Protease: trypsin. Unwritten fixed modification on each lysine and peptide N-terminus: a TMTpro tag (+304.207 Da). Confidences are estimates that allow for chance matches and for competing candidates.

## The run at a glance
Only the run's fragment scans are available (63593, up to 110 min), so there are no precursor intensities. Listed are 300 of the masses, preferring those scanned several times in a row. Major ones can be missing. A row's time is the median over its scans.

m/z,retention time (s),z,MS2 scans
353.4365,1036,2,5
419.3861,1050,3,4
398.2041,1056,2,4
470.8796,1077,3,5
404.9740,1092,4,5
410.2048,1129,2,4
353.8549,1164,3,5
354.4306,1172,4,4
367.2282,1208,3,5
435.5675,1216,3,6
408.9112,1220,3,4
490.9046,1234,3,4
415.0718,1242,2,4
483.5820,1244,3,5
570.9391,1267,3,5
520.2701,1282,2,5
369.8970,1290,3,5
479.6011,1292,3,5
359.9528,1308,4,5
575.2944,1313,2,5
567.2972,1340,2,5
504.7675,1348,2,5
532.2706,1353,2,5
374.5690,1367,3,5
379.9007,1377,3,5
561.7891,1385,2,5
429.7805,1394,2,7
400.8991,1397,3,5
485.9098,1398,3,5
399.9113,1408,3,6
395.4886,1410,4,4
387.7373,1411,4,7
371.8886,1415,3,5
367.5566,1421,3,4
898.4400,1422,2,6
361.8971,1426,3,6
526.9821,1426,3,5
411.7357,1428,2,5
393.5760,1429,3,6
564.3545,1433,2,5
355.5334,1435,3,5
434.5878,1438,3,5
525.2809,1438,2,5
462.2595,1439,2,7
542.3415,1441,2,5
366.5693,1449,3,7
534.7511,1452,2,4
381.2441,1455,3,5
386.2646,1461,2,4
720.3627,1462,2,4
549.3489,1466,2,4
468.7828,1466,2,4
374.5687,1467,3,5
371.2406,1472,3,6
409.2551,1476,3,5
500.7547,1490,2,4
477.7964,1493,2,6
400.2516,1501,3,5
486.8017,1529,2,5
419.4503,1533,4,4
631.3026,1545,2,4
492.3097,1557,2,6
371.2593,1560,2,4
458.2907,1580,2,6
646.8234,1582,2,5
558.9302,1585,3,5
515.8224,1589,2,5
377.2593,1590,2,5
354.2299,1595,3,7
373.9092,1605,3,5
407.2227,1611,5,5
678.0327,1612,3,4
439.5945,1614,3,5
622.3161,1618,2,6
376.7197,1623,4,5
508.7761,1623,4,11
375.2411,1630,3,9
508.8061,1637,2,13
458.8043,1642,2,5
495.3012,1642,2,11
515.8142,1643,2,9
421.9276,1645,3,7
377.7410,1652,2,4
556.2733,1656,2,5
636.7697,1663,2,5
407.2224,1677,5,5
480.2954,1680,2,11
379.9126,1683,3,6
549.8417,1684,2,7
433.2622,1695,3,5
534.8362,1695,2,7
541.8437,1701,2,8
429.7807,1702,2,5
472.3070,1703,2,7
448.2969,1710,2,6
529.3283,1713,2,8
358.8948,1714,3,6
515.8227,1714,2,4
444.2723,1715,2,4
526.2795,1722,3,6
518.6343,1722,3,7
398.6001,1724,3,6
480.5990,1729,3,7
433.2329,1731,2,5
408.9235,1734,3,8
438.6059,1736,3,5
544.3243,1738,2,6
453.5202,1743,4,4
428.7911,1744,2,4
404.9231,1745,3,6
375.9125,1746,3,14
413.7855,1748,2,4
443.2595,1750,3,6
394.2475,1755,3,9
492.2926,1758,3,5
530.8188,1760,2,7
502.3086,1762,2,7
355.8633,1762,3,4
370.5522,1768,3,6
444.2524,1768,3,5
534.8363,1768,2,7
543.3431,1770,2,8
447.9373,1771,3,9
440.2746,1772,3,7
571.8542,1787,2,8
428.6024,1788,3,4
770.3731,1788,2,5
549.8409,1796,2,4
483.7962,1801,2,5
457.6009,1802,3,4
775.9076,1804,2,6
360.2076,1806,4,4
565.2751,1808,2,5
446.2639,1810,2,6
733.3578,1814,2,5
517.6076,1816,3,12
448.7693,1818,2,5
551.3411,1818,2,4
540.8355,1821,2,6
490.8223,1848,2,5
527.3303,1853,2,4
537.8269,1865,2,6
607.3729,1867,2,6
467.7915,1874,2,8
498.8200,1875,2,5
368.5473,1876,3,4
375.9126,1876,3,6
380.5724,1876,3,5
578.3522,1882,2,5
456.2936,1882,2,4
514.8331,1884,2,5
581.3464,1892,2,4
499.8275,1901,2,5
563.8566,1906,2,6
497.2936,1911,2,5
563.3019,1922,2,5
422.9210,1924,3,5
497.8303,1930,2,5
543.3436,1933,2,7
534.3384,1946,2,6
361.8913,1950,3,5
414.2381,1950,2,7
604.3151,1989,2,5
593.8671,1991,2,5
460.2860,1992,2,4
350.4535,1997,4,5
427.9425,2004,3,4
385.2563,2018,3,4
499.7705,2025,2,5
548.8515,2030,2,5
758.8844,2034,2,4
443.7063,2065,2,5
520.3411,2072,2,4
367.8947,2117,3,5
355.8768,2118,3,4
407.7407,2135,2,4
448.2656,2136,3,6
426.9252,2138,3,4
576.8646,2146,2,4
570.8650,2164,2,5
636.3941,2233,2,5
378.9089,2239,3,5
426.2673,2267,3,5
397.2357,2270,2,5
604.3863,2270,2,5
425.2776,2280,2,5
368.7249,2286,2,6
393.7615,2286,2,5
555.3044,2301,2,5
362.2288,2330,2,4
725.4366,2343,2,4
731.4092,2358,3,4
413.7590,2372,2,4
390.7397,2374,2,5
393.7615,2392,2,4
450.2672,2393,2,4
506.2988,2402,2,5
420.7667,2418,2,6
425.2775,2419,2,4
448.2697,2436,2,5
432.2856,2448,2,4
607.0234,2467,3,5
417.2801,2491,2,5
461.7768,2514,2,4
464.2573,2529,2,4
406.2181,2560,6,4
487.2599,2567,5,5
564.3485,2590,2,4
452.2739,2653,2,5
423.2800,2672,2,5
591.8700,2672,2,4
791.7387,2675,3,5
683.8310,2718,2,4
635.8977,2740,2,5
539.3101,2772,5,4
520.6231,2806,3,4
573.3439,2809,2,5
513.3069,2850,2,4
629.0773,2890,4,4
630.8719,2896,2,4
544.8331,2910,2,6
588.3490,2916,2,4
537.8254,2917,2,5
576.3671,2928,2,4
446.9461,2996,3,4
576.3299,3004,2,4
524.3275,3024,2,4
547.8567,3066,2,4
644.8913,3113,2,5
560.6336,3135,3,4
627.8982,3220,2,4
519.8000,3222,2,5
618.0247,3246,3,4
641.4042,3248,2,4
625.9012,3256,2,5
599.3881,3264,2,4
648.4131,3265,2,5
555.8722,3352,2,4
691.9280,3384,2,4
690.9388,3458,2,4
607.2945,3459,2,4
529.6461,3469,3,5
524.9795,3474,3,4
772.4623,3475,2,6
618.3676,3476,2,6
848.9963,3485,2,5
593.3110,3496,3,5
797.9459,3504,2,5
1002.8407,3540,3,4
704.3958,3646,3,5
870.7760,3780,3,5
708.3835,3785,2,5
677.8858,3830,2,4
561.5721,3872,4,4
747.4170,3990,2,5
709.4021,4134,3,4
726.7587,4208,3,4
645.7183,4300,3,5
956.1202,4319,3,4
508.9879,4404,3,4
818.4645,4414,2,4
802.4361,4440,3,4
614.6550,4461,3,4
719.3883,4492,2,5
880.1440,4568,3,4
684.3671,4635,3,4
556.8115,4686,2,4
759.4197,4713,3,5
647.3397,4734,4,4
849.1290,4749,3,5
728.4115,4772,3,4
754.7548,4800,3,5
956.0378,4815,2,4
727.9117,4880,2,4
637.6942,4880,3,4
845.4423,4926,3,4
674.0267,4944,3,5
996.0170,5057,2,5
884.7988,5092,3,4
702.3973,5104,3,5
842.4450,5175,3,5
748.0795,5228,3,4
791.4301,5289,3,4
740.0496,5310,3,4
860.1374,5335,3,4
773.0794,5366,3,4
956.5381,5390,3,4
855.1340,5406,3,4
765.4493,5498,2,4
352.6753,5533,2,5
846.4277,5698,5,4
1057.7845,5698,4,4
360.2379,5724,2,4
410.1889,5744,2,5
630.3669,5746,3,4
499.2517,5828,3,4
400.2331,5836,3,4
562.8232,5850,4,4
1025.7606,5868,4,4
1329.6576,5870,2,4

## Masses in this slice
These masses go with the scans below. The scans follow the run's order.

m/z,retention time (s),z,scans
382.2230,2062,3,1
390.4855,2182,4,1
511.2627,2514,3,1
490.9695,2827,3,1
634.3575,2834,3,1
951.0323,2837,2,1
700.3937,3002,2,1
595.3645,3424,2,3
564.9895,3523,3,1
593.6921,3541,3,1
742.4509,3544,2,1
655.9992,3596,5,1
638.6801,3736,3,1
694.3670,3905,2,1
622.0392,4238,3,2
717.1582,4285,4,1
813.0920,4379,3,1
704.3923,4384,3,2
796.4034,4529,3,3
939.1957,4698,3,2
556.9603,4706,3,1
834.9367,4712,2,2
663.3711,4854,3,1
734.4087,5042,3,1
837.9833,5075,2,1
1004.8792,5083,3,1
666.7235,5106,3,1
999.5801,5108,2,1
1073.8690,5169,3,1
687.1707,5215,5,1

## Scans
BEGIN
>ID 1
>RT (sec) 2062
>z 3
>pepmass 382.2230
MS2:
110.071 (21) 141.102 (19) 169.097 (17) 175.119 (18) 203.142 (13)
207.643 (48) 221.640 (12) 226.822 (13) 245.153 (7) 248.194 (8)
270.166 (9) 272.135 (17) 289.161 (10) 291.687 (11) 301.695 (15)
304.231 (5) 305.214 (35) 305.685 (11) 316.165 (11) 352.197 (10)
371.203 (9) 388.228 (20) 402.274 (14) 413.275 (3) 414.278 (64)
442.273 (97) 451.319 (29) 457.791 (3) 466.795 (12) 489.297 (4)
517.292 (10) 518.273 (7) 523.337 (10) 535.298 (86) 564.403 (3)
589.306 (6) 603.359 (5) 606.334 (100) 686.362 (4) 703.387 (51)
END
Matches: {"HPAFVNR": "near certain, 99%"}
Fragment annotation: 175.119 y1, 289.161 y2, 388.228 y3, 535.298 y4, 606.334 y5, 703.387 y6, 352.197 y6^2, 442.273 b1, 221.640 b1^2, 270.166 b2^2, 305.685 b3^2, 272.135 y2-NH3, 371.203 y3-NH3, 518.273 y4-NH3, 589.306 y5-NH3, 686.362 y6-NH3, 414.278 a1, 141.102 int. PA-CO, 169.097 int. PA, 316.165 int. PAF, 110.071 imm(H), 305.214 intact tag

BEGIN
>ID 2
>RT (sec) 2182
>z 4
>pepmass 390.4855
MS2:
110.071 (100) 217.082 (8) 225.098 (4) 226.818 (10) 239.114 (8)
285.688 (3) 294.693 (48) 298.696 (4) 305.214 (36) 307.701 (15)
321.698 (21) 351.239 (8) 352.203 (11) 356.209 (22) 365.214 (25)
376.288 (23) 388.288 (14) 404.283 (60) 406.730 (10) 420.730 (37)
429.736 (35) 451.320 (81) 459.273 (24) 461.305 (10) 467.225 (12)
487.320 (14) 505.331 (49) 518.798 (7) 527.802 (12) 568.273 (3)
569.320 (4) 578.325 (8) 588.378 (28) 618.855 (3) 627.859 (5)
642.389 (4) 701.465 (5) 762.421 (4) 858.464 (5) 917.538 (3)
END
Matches: {"VTHSEIHK": "toss-up, 50%", "VTHSELHK": "toss-up, 50%"}
I/L variants: identical fragment masses.
Fragment annotation, taking the likeliest candidate: 451.320 y1, 588.378 y2, 294.693 y2^2, 701.465 y3, 351.239 y3^2, 917.538 y5, 459.273 y5^2, 527.802 y6^2, 352.203 y6^3, 578.325 y7^2, 404.283 b1, 505.331 b2, 642.389 b3, 321.698 b3^2, 365.214 b4^2, 858.464 b5, 429.736 b5^2, 518.798 y6-H2O^2, 569.320 y7-H2O^2, 487.320 b2-H2O, 356.209 b4-H2O^2, 420.730 b5-H2O^2, 376.288 a1, 217.082 int. SE, 225.098 int. HS, 239.114 int. TH, 467.225 int. HSEI, 110.071 imm(H), 305.214 intact tag

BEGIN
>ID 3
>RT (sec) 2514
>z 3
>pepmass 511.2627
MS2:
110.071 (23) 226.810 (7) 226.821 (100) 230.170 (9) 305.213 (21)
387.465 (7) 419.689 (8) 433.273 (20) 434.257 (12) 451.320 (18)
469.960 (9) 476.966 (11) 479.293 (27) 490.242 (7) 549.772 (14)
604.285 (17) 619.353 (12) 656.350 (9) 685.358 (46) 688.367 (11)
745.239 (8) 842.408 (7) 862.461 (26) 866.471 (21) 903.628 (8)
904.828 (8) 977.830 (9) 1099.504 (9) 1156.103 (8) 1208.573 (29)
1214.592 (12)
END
Matches: {"QWATHNMSPR": "very likely, 90%"}
Fragment annotation: 490.242 y4, 604.285 y5, 1099.504 y9, 433.273 b1, 619.353 b2, 110.071 imm(H), 305.213 intact tag

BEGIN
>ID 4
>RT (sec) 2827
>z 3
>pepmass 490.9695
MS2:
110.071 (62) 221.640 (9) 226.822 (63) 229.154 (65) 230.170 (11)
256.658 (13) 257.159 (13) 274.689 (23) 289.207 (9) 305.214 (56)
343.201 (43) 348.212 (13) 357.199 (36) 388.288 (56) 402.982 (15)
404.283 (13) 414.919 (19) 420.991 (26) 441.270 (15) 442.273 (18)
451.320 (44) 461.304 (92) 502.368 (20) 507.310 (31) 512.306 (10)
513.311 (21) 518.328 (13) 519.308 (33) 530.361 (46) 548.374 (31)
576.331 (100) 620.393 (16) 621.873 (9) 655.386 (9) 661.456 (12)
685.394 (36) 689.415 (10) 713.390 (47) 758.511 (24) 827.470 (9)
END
Matches: {"VDGHPKPI": "near certain, 99%"}
Fragment annotation: 229.154 y2, 661.456 y3, 758.511 y4, 404.283 b1, 519.308 b2, 576.331 b3, 713.390 b4, 357.199 b4^2, 621.873 b6^2, 685.394 a4, 110.071 imm(H), 305.214 intact tag

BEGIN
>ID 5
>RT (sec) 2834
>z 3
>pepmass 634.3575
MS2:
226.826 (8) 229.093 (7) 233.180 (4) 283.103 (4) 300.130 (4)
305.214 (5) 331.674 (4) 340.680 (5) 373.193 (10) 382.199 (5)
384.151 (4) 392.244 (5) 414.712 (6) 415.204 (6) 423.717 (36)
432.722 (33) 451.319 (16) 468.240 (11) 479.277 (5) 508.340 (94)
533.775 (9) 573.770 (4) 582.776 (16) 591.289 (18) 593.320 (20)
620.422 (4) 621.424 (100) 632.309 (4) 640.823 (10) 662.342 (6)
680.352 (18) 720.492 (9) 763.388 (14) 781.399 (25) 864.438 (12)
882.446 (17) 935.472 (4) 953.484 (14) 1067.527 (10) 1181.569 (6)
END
Matches: {"SSNSTTANNVIGK": "near certain, 99%"}
Fragment annotation: 451.319 y1, 508.340 y2, 621.424 y3, 720.492 y4, 392.244 b1, 479.277 b2, 593.320 b3, 680.352 b4, 781.399 b5, 882.446 b6, 953.484 b7, 1067.527 b8, 1181.569 b9, 662.342 b4-H2O, 763.388 b5-H2O, 864.438 b6-H2O, 935.472 b7-H2O, 229.093 int. NN, 300.130 int. ANN, 305.214 intact tag

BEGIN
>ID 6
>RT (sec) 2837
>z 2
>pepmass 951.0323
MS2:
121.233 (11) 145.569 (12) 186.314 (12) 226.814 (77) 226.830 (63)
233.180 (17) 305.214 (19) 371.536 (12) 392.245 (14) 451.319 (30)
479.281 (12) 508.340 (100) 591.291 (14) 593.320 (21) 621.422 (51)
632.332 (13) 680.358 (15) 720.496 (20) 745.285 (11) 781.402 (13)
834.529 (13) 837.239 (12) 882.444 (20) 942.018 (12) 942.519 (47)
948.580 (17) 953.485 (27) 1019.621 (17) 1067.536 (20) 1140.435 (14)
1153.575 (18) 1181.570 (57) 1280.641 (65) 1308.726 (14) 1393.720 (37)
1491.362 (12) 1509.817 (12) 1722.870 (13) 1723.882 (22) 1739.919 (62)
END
The same neutral mass as scan 5, at another charge and at about the same time. Shared peaks include scan 5's b6, b7, b8, b9, y1, y2, y3 and y4.
Matches: {"SSNSTTANNVIGK": "near certain, 99%"}
Fragment annotation: 451.319 y1, 508.340 y2, 621.422 y3, 720.496 y4, 834.529 y5, 948.580 y6, 1019.621 y7, 1308.726 y10, 1509.817 y12, 392.245 b1, 479.281 b2, 593.320 b3, 680.358 b4, 781.402 b5, 882.444 b6, 953.485 b7, 1067.536 b8, 1181.570 b9, 1280.641 b10, 1393.720 b11, 1153.575 a9, 942.018 precursor-H2O^2, 942.519 precursor-NH3^2, 305.214 intact tag

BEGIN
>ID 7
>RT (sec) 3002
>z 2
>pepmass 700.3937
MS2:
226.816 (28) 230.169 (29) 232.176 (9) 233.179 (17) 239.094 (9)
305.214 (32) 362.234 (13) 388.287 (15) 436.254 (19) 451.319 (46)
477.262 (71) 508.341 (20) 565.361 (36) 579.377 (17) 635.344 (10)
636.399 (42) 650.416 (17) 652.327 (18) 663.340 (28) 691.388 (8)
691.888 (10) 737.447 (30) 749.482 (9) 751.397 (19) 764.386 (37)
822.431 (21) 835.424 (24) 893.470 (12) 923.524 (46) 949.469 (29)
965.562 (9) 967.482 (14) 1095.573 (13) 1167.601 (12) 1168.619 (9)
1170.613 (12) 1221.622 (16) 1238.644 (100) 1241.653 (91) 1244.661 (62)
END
Matches: {"GDWTANK": "near certain, 99%"}
Fragment annotation: 451.319 y1, 565.361 y2, 636.399 y3, 737.447 y4, 923.524 y5, 362.234 b1, 477.262 b2, 663.340 b3, 764.386 b4, 835.424 b5, 949.469 b6, 635.344 a3, 691.388 precursor-H2O^2, 305.214 intact tag, 691.888 precursor-H2O^2 M+1
Probably mixed in: MSEVAAGK, charge 2, m/z 700.91; its peaks: 508.341 y2, 579.377 y3, 650.416 y4, 652.327 b3, 749.482 y5, 751.397 b4, 822.431 b5, 893.470 b6, 965.562 y7

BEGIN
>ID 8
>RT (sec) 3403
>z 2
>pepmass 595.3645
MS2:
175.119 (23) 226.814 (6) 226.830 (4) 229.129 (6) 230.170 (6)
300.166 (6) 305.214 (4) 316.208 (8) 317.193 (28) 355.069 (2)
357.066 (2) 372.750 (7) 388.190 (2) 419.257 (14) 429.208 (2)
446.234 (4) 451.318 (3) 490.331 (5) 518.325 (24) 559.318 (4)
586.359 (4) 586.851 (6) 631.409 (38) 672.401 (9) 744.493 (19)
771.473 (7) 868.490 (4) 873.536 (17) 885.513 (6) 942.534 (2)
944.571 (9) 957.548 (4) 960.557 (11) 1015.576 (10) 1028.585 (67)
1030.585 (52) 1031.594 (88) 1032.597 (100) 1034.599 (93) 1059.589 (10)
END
Matches: {"NVLIEAAR": "near certain, 99%"}
Fragment annotation: 175.119 y1, 317.193 y3, 446.234 y4, 559.318 y5, 672.401 y6, 771.473 y7, 419.257 b1, 518.325 b2, 631.409 b3, 744.493 b4, 873.536 b5, 944.571 b6, 229.129 y2-NH3, 300.166 y3-NH3, 429.208 y4-NH3, 490.331 a2, 586.359 precursor-H2O^2, 586.851 precursor-NH3^2, 305.214 intact tag

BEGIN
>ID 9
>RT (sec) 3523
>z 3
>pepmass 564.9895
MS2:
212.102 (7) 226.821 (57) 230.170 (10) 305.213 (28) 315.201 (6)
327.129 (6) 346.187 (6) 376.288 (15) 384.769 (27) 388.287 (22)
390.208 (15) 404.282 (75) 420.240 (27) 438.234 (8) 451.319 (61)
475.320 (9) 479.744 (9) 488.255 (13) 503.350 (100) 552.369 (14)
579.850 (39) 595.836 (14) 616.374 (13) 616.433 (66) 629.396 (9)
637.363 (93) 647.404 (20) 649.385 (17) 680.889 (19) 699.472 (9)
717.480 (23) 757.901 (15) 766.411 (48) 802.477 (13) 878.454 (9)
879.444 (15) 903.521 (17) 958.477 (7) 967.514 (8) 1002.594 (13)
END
Matches: {"DDRVTSVLIGASR": "near certain, 99%"}
Fragment annotation: 390.208 y4, 616.374 y6, 802.477 y8, 903.521 y9, 1002.594 y10, 579.850 y11^2, 637.363 y12^2, 420.240 b1, 346.187 b3^2, 595.836 b8^2, 680.889 b10^2, 305.213 intact tag

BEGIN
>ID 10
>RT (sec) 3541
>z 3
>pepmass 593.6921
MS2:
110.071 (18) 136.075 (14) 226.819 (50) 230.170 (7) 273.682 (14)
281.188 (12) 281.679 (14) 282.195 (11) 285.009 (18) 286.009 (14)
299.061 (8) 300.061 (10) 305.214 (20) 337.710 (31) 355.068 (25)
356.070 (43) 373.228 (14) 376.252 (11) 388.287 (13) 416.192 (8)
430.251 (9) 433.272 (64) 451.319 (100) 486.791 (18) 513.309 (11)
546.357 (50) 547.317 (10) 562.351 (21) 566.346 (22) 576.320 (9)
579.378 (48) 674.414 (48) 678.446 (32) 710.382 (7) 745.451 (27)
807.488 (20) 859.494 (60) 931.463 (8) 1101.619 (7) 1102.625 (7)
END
Matches: {"QLQANIEVQK": "near certain, 99%"}
Fragment annotation: 451.319 y1, 579.378 y2, 678.446 y3, 807.488 y4, 433.272 b1, 546.357 b2, 674.414 b3, 745.451 b4, 859.494 b5, 1101.619 b7, 562.351 y2-NH3, 281.679 y2-NH3^2, 305.214 intact tag, 1102.625 b7 M+1

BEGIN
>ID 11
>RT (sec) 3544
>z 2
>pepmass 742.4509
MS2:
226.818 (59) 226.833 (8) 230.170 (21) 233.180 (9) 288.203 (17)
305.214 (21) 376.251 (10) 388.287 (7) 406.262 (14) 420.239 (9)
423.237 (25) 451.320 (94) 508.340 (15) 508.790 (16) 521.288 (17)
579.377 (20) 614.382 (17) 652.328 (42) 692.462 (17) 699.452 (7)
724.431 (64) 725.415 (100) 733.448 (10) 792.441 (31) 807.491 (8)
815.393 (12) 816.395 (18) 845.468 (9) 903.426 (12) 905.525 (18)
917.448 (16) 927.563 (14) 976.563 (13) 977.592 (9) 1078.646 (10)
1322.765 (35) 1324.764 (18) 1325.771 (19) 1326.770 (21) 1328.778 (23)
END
Matches: {"TTGIDIAGK": "near certain, 99%"}
Fragment annotation: 451.320 y1, 508.340 y2, 579.377 y3, 692.462 y4, 807.491 y5, 977.592 y7, 1078.646 y8, 406.262 b1, 792.441 b5, 905.525 b6, 976.563 b7, 733.448 precursor-H2O^2, 305.214 intact tag

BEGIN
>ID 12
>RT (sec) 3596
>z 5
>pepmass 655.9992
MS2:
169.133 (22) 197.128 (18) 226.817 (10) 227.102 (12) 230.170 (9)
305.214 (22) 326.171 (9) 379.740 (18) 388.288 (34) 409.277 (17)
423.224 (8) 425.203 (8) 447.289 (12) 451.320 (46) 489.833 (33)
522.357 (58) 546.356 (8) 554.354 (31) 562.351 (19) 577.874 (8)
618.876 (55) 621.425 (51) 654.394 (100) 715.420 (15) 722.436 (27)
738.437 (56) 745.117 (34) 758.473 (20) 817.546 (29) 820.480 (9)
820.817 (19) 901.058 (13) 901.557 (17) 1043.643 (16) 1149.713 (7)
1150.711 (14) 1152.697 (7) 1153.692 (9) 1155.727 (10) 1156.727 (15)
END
Matches: {"AAVKEEAPAPVEKPEPVVAK": "near certain, 99%"}
Fragment annotation: 451.320 y1, 522.357 y2, 621.425 y3, 817.546 y5, 409.277 y5^2, 1043.643 y7, 901.058 y11^2, 447.289 b2, 546.356 b3, 489.833 b4^2, 554.354 b5^2, 618.876 b6^2, 654.394 b7^2, 738.437 b9^2, 745.117 b13^3, 820.480 b15^3, 169.133 int. PV-CO, 197.128 int. PV, 227.102 int. PE, 326.171 int. PVE, 423.224 int. PEPV, 562.351 int. KE, 758.473 int. PVEK, 305.214 intact tag, 820.817 b15^3 M+1, 901.557 y11^2 M+1

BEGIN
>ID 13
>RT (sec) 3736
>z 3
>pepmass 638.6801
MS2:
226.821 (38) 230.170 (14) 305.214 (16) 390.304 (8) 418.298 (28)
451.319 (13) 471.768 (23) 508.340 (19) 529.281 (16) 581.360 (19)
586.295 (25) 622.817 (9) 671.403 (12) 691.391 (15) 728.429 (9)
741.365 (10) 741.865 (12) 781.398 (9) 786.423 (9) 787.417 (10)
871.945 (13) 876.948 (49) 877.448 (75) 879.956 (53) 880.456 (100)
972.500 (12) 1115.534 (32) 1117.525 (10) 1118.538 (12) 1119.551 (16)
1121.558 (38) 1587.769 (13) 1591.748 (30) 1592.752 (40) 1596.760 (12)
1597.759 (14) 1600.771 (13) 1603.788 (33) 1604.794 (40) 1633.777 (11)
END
Matches: {"IYFEDRDYGK": "near certain, 99%"}
Fragment annotation: 451.319 y1, 508.340 y2, 671.403 y3, 786.423 y4, 471.768 y5^2, 529.281 y6^2, 418.298 b1, 581.360 b2, 728.429 b3, 972.500 b5, 390.304 a1, 305.214 intact tag

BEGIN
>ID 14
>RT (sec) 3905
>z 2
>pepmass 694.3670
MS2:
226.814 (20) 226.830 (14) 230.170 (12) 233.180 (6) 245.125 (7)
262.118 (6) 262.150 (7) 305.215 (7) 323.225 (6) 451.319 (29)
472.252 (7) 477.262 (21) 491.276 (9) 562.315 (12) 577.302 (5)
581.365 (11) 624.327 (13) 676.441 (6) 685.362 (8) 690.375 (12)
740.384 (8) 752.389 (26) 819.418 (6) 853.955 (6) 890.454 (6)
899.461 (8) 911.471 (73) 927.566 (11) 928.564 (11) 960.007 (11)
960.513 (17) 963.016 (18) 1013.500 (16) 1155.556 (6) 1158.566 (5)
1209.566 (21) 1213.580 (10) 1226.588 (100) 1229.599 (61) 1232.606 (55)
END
Matches: {"GDFQFNISR": "near certain, 99%"}
Fragment annotation: 262.150 y2, 911.471 y7, 477.262 b2, 624.327 b3, 752.389 b4, 899.461 b5, 1013.500 b6, 245.125 y2-NH3, 472.252 y4-NH3, 685.362 precursor-H2O^2, 305.215 intact tag

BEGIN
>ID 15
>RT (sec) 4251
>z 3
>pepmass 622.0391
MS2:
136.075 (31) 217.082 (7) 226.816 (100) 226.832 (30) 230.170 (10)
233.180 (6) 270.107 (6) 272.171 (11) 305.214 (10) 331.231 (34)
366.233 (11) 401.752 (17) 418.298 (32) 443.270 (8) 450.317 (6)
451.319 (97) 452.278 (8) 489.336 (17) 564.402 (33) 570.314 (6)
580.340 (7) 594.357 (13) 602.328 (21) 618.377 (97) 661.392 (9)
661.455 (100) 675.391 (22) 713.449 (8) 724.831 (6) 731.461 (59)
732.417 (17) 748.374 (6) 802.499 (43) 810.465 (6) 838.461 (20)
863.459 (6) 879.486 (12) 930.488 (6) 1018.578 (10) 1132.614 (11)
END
Matches: {"IAEIATDNAPIK": "near certain, 99%"}
Fragment annotation: 451.319 y1, 564.402 y2, 661.455 y3, 331.231 y3^2, 418.298 b1, 489.336 b2, 618.377 b3, 731.461 b4, 802.499 b5, 1018.578 b7, 1132.614 b8, 713.449 b4-H2O, 217.082 int. TD, 305.214 intact tag

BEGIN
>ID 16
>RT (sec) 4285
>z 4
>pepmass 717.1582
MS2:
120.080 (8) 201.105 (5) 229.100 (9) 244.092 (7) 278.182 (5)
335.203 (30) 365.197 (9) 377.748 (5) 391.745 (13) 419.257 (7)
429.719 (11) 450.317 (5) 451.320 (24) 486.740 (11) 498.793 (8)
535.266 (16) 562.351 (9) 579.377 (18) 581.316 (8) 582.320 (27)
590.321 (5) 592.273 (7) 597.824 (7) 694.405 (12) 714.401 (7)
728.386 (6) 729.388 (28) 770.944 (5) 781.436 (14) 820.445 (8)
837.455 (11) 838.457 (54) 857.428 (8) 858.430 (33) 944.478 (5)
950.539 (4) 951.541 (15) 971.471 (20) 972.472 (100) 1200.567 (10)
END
Matches: {"LHNLVDESLLNDEKDAK": "very likely, 90%"}
Fragment annotation: 451.320 y1, 714.401 y7^2, 770.944 y8^2, 278.182 b2^2, 335.203 b3^2, 391.745 b4^2, 498.793 b6^2, 597.824 b8-H2O^2
Probably mixed in: NYFENPMIGSDQK, charge 3, m/z 717.71; its peaks: 579.377 y2, 582.320 b2, 694.405 y3, 729.388 b3, 781.436 y4, 838.457 y5, 858.430 b4, 951.541 y6, 972.472 b5, 1200.567 b7

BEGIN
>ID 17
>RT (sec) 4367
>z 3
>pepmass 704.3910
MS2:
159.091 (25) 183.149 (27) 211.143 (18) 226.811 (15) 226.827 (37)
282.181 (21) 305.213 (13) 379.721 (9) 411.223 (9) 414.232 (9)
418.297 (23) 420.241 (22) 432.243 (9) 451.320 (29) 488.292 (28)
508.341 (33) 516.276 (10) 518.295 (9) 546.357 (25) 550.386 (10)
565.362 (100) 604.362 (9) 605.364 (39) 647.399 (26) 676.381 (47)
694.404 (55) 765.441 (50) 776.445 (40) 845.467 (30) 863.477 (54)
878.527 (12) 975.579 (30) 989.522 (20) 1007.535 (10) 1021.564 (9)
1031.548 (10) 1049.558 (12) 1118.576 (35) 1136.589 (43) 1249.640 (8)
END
Matches: {"IQTESWSPLAQ[Deamidated]GGK": "near certain, 99%"}
Fragment annotation: 451.320 y1, 508.341 y2, 565.362 y3, 694.404 y4, 765.441 y5, 878.527 y6, 975.579 y7, 488.292 y7^2, 418.297 b1, 546.357 b2, 647.399 b3, 776.445 b4, 863.477 b5, 1049.558 b6, 1136.589 b7, 845.467 b5-H2O, 1031.548 b6-H2O, 1118.576 b7-H2O, 1021.564 a6, 183.149 int. PL-CO, 211.143 int. PL, 282.181 int. PLA, 411.223 int. PLAQ[Deamidated], 159.091 imm(W), 305.213 intact tag

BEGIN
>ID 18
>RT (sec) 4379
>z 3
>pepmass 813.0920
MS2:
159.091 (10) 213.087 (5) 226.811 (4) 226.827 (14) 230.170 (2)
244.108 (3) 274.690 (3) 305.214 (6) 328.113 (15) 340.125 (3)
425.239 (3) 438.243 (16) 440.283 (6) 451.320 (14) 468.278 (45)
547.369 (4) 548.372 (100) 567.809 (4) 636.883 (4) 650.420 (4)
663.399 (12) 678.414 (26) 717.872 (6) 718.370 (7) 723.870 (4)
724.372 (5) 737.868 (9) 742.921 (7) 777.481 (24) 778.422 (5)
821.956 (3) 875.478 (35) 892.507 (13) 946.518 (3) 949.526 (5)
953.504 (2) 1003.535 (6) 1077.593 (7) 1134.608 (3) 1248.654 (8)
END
Matches: {"YPLVDGQGNWGAPDDPK": "near certain, 99%"}
Fragment annotation: 451.320 y1, 548.372 y2, 274.690 y2^2, 663.399 y3, 778.422 y4, 875.478 y5, 438.243 y5^2, 946.518 y6, 1003.535 y7, 468.278 b1, 678.414 b3, 777.481 b4, 892.507 b5, 949.526 b6, 1077.593 b7, 1134.608 b8, 1248.654 b9, 440.283 a1, 650.420 a3, 213.087 int. PD, 244.108 int. WG, 328.113 int. PDD, 425.239 int. PLVD, 159.091 imm(W), 305.214 intact tag

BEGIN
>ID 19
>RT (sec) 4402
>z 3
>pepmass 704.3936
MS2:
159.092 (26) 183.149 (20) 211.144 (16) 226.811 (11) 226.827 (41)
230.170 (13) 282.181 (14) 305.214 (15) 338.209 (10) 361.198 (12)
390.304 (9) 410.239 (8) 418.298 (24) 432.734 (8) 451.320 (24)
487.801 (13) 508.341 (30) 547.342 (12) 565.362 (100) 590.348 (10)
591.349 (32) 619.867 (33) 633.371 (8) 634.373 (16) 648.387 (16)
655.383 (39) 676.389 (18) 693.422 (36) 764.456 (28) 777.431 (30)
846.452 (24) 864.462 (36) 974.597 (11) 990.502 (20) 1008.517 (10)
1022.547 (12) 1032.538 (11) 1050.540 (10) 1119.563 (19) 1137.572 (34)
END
The same precursor as scan 17. A modification may sit on another residue here, which would move the fragments between the two sites. The peaks in common include scan 17's b1, y1, y2 and y3.
Matches: {"IQ[Deamidated]TESWSPLAQGGK": "near certain, 99%"}
Fragment annotation: 451.320 y1, 508.341 y2, 565.362 y3, 693.422 y4, 764.456 y5, 974.597 y7, 487.801 y7^2, 418.298 b1, 547.342 b2, 648.387 b3, 777.431 b4, 864.462 b5, 1050.540 b6, 1137.572 b7, 676.389 y4-NH3, 846.452 b5-H2O, 1032.538 b6-H2O, 1119.563 b7-H2O, 390.304 a1, 1022.547 a6, 183.149 int. PL-CO, 211.144 int. PL, 282.181 int. PLA, 410.239 int. PLAQ, 159.092 imm(W), 305.214 intact tag

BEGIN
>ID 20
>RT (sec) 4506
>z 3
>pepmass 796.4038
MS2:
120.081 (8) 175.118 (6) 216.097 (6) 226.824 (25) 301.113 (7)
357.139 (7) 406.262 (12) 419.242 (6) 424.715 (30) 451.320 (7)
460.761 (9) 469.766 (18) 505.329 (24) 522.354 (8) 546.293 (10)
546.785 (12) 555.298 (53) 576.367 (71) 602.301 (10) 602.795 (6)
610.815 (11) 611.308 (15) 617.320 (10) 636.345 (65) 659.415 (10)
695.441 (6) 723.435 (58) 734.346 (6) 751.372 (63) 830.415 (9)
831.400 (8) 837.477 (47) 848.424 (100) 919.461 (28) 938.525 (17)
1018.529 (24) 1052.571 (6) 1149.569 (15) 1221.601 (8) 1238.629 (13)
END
Matches: {"TVAFNTNGEMVAPN[Deamidated]GSIGFR": "near certain, 98%"}
Fragment annotation: 175.118 y1, 636.345 y6, 751.372 y7, 848.424 y8, 424.715 y8^2, 919.461 y9, 1018.529 y10, 1149.569 y11, 406.262 b1, 505.329 b2, 576.367 b3, 723.435 b4, 837.477 b5, 938.525 b6, 1052.571 b7, 1238.629 b9, 734.346 y7-NH3, 830.415 y8-H2O, 831.400 y8-NH3, 1221.601 b9-NH3, 695.441 a4, 216.097 int. NT, 301.113 int. NGE, 357.139 int. PN[Deamidated]GS, 120.081 imm(F)

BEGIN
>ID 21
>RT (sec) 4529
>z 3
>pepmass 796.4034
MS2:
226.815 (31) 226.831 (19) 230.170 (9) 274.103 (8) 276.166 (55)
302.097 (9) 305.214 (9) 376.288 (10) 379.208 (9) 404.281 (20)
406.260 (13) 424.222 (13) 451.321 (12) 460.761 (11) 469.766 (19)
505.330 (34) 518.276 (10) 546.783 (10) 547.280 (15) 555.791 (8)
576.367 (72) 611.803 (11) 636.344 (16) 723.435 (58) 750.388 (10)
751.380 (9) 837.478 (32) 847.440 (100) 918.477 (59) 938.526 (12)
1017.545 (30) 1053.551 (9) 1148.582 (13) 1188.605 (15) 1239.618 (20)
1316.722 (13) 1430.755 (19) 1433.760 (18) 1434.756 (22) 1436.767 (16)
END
Same precursor as scan 20 and at about the same time. A modification may sit on another residue here, which would move the fragments between the two sites. Recurring here: that scan's b1, b2, b3, b4, b5, b6 and y6.
Matches: {"TVAFNTN[Deamidated]GEMVAPNGSIGFR": "near certain, 99%"}
Fragment annotation: 379.208 y3, 636.344 y6, 750.388 y7, 847.440 y8, 424.222 y8^2, 918.477 y9, 1017.545 y10, 1148.582 y11, 406.260 b1, 505.330 b2, 576.367 b3, 723.435 b4, 837.478 b5, 938.526 b6, 1053.551 b7, 1239.618 b9, 274.103 int. TN[Deamidated]G, 302.097 int. N[Deamidated]GE, 305.214 intact tag

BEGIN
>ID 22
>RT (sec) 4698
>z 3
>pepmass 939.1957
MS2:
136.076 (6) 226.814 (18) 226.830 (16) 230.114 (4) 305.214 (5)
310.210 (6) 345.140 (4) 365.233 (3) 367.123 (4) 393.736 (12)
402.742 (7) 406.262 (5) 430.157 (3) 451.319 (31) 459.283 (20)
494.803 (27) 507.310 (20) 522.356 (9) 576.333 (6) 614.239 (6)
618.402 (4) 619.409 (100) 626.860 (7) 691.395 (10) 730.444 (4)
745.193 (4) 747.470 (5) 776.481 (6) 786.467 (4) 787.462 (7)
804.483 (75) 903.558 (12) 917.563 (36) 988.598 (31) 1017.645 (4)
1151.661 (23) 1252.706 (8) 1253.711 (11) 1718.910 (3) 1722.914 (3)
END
Matches: no confident match

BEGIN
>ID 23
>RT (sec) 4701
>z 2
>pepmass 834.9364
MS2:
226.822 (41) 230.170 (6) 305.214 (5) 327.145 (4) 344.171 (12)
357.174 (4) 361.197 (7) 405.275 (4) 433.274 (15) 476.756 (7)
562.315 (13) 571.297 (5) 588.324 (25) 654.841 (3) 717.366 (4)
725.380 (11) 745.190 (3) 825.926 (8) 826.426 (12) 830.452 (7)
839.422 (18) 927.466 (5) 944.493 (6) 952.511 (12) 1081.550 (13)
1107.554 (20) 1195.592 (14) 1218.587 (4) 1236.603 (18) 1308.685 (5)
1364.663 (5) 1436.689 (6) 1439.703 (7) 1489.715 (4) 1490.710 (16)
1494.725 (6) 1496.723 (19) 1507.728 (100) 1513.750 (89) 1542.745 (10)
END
Matches: {"QEYNLENLWR": "near certain, 99%"}
Fragment annotation: 361.197 y2, 588.324 y4, 717.366 y5, 830.452 y6, 944.493 y7, 1107.554 y8, 1236.603 y9, 433.274 b1, 562.315 b2, 725.380 b3, 839.422 b4, 952.511 b5, 1081.550 b6, 1195.592 b7, 1308.685 b8, 344.171 y2-NH3, 571.297 y4-NH3, 927.466 y7-NH3, 1218.587 y9-H2O, 405.275 a1, 825.926 precursor-H2O^2, 826.426 precursor-NH3^2, 357.174 int. NLE, 305.214 intact tag

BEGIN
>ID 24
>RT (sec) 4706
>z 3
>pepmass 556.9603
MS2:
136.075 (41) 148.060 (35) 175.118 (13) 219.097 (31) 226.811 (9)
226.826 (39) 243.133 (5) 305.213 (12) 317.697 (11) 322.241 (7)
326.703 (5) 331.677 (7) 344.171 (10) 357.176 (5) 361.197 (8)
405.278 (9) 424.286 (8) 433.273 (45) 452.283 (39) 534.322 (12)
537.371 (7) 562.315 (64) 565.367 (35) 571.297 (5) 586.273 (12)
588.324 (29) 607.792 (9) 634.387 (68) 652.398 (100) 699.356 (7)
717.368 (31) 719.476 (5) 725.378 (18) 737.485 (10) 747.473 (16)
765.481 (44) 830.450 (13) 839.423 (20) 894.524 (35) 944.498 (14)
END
The same neutral mass as scan 23, at another charge and at about the same time. Recurring here: scan 23's b2, b3, b4, y2, y4, y5, y6 and y7.
Matches: {"QEYNLENLWR": "near certain, 99%"}
Fragment annotation: 175.118 y1, 361.197 y2, 588.324 y4, 717.368 y5, 830.450 y6, 944.498 y7, 433.273 b1, 562.315 b2, 725.378 b3, 839.423 b4, 344.171 y2-NH3, 571.297 y4-NH3, 699.356 y5-H2O, 405.278 a1, 534.322 a2, 357.176 int. NLE, 136.075 imm(Y), 305.213 intact tag

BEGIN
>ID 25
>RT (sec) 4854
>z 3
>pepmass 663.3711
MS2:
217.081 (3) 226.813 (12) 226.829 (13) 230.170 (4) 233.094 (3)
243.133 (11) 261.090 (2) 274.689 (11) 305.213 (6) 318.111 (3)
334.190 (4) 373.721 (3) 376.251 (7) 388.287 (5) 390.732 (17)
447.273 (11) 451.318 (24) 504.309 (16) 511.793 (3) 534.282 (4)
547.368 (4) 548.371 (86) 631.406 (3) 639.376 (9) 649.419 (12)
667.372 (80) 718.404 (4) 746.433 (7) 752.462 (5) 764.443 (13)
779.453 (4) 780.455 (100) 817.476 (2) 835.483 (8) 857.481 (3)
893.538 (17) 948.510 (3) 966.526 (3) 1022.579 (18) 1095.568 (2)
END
Matches: {"AAGYIIEMADTPK": "near certain, 99%"}
Fragment annotation: 451.318 y1, 548.371 y2, 274.689 y2^2, 649.419 y3, 764.443 y4, 835.483 y5, 966.526 y6, 1095.568 y7, 376.251 b1, 504.309 b3, 667.372 b4, 780.455 b5, 893.538 b6, 1022.579 b7, 631.406 y3-H2O, 746.433 y4-H2O, 373.721 y4-H2O^2, 817.476 y5-H2O, 948.510 y6-H2O, 639.376 a4, 752.462 a5, 217.081 int. DT, 233.094 int. EM-CO, 243.133 int. IE, 261.090 int. EM, 318.111 int. MAD, 305.213 intact tag

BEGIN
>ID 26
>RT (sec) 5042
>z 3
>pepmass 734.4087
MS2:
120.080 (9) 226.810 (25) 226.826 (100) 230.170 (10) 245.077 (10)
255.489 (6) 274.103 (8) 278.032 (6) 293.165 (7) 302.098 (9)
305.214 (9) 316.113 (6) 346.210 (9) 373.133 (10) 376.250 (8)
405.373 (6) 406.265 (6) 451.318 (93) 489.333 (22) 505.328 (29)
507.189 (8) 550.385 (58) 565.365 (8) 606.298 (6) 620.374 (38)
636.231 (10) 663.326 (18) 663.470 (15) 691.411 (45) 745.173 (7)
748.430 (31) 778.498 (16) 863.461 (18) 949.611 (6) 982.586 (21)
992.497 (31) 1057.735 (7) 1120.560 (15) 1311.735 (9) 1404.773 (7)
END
Matches: {"ALMAGN[Deamidated]EQVGFDLVK": "near certain, 99%"}
Fragment annotation: 451.318 y1, 550.385 y2, 663.470 y3, 778.498 y4, 982.586 y6, 376.250 b1, 489.333 b2, 620.374 b3, 691.411 b4, 748.430 b5, 863.461 b6, 992.497 b7, 1120.560 b8, 245.077 int. N[Deamidated]E, 302.098 int. GN[Deamidated]E, 373.133 int. N[Deamidated]EQ, 120.080 imm(F), 305.214 intact tag

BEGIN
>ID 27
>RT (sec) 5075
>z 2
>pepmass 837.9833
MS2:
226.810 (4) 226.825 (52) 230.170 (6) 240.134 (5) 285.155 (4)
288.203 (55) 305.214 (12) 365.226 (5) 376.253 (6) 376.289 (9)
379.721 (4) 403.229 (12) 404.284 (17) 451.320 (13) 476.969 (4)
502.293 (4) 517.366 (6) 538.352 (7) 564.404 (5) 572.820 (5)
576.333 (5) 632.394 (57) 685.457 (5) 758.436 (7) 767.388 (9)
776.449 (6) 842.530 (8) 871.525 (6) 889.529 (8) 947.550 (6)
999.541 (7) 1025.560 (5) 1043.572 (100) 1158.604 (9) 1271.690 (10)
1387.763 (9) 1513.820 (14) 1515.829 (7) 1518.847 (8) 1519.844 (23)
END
Matches: {"VLDPLLTTDDLR": "near certain, 99%"}
Fragment annotation: 288.203 y2, 403.229 y3, 1043.572 y9, 1158.604 y10, 1271.690 y11, 404.284 b1, 517.366 b2, 632.394 b3, 842.530 b5, 1387.763 b10, 1025.560 y9-H2O, 376.289 a1, 305.214 intact tag

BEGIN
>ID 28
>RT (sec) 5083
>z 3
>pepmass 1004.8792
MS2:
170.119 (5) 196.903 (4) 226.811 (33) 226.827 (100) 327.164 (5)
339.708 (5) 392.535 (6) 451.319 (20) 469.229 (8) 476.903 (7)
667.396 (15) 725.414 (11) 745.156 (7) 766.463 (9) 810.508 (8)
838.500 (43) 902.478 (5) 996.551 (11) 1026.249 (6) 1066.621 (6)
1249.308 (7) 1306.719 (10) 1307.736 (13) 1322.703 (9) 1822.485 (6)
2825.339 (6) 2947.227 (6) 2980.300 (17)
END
Matches: {"SLYGLPLEEPSLSPASATEVSEK": "very likely, 90%"}
Fragment annotation: 451.319 y1, 667.396 y3, 766.463 y4, 996.551 y6, 1322.703 y10, 725.414 b4, 838.500 b5, 1306.719 b9, 810.508 a5, 327.164 int. PASA, 469.229 int. PLEE

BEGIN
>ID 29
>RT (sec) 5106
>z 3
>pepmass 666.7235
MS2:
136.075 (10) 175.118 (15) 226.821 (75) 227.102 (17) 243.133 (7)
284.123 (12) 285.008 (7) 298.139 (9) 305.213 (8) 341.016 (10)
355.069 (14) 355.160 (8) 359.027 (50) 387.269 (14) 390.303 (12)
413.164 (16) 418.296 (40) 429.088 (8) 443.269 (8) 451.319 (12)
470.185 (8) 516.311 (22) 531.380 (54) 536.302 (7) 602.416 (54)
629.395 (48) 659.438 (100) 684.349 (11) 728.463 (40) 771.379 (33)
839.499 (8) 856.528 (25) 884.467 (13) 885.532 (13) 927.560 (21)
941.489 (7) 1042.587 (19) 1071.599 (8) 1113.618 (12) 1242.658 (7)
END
Matches: {"LIAGPEADAQVIELVR": "near certain, 99%"}
Fragment annotation: 175.118 y1, 387.269 y3, 516.311 y4, 629.395 y5, 728.463 y6, 856.528 y7, 927.560 y8, 1042.587 y9, 1113.618 y10, 1242.658 y11, 418.296 b1, 531.380 b2, 602.416 b3, 659.438 b4, 885.532 b6, 1071.599 b8, 839.499 y7-NH3, 390.303 a1, 227.102 int. PE, 243.133 int. IE, 284.123 int. GPE, 298.139 int. PEA, 355.160 int. AGPE, 413.164 int. PEAD, 305.213 intact tag

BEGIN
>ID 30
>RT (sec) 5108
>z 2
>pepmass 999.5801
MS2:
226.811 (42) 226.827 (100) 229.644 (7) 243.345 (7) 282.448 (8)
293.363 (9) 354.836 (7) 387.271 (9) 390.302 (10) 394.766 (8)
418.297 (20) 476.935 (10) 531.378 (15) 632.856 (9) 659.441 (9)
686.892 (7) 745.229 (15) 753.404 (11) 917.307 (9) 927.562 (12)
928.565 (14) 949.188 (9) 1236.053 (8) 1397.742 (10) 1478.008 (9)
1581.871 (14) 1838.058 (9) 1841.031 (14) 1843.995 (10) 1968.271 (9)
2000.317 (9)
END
Same neutral mass as scan 29, in a different charge state and at about the same time. Recurring here: scan 29's b1, b2, b4, y3 and y8.
Matches: {"LIAGPEADAQVIELVR": "very likely, 90%"}
Fragment annotation: 387.271 y3, 927.562 y8, 418.297 b1, 531.378 b2, 659.441 b4, 390.302 a1, 928.565 y8 M+1

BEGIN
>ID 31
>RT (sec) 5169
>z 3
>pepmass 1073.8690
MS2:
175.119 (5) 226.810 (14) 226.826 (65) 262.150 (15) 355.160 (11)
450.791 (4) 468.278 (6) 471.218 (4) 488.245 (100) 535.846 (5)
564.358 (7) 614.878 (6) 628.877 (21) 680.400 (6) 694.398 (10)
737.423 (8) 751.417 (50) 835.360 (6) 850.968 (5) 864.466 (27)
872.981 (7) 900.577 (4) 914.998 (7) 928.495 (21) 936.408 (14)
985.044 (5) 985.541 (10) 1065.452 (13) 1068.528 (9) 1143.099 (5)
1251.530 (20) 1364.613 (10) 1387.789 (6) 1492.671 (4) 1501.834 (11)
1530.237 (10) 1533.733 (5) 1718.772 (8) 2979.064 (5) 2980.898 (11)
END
Matches: {"YKGLGEMNPEQLWETTMDPESR": "near certain, 99%"}
Fragment annotation: 175.119 y1, 262.150 y2, 488.245 y4, 835.360 y7, 936.408 y8, 1065.452 y9, 1251.530 y10, 1364.613 y11, 1492.671 y12, 1718.772 y14, 468.278 b1, 900.577 b2, 450.791 b2^2, 535.846 b4^2, 564.358 b5^2, 628.877 b6^2, 1387.789 b7, 694.398 b7^2, 1501.834 b8, 751.417 b8^2, 864.466 b10^2, 928.495 b11^2, 985.044 b12^2, 471.218 y4-NH3, 355.160 int. PEQ, 985.541 b12^2 M+1

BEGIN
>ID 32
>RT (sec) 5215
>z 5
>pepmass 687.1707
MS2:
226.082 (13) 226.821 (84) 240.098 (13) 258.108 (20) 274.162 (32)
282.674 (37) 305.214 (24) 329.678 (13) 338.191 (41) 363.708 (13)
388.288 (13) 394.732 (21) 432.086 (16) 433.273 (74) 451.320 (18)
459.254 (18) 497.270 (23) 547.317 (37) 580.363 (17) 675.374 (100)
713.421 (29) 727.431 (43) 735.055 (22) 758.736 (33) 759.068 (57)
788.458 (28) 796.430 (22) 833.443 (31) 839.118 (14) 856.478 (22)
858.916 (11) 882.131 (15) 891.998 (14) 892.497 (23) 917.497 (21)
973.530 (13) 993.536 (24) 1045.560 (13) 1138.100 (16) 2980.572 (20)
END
Matches: {"QNQLEQLAEQYDELKHEFEK": "near certain, 99%"}
Fragment annotation: 451.320 y1, 580.363 y2, 727.431 y3, 856.478 y4, 993.536 y5, 497.270 y5^2, 713.421 y6^2, 891.998 y9^2, 973.530 y10^2, 735.055 y12^3, 758.736 y13^3, 796.430 y14^3, 839.118 y15^3, 882.131 y16^3, 433.273 b1, 547.317 b2, 675.374 b3, 788.458 b4, 917.497 b5, 1045.560 b6, 240.098 int. EQ-H2O, 258.108 int. EQ, 305.214 intact tag, 759.068 y13^3 M+1, 892.497 y9^2 M+1

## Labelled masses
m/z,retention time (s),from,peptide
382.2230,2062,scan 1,HPAFVNR
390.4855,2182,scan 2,VTHSEIHK (I or L uncertain)
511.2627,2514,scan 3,QWATHNMSPR
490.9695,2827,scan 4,VDGHPKPI
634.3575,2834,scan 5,SSNSTTANNVIGK
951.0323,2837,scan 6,SSNSTTANNVIGK
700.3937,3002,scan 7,GDWTANK
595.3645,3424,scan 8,NVLIEAAR
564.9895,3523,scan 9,DDRVTSVLIGASR
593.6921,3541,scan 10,QLQANIEVQK
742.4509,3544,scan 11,TTGIDIAGK
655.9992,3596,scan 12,AAVKEEAPAPVEKPEPVVAK
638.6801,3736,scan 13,IYFEDRDYGK
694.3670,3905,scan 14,GDFQFNISR
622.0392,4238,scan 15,IAEIATDNAPIK
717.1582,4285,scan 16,LHNLVDESLLNDEKDAK
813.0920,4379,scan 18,YPLVDGQGNWGAPDDPK
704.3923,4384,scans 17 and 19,IQTESWSPLAQ[Deamidated]GGK
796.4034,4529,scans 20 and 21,TVAFNTN[Deamidated]GEMVAPNGSIGFR
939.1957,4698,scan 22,unknown
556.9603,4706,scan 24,QEYNLENLWR
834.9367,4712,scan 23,QEYNLENLWR
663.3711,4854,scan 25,AAGYIIEMADTPK
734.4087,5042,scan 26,ALMAGN[Deamidated]EQVGFDLVK
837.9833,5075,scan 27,VLDPLLTTDDLR
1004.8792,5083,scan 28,SLYGLPLEEPSLSPASATEVSEK
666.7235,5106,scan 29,LIAGPEADAQVIELVR
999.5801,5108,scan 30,LIAGPEADAQVIELVR
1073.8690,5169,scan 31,YKGLGEMNPEQLWETTMDPESR
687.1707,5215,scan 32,QNQLEQLAEQYDELKHEFEK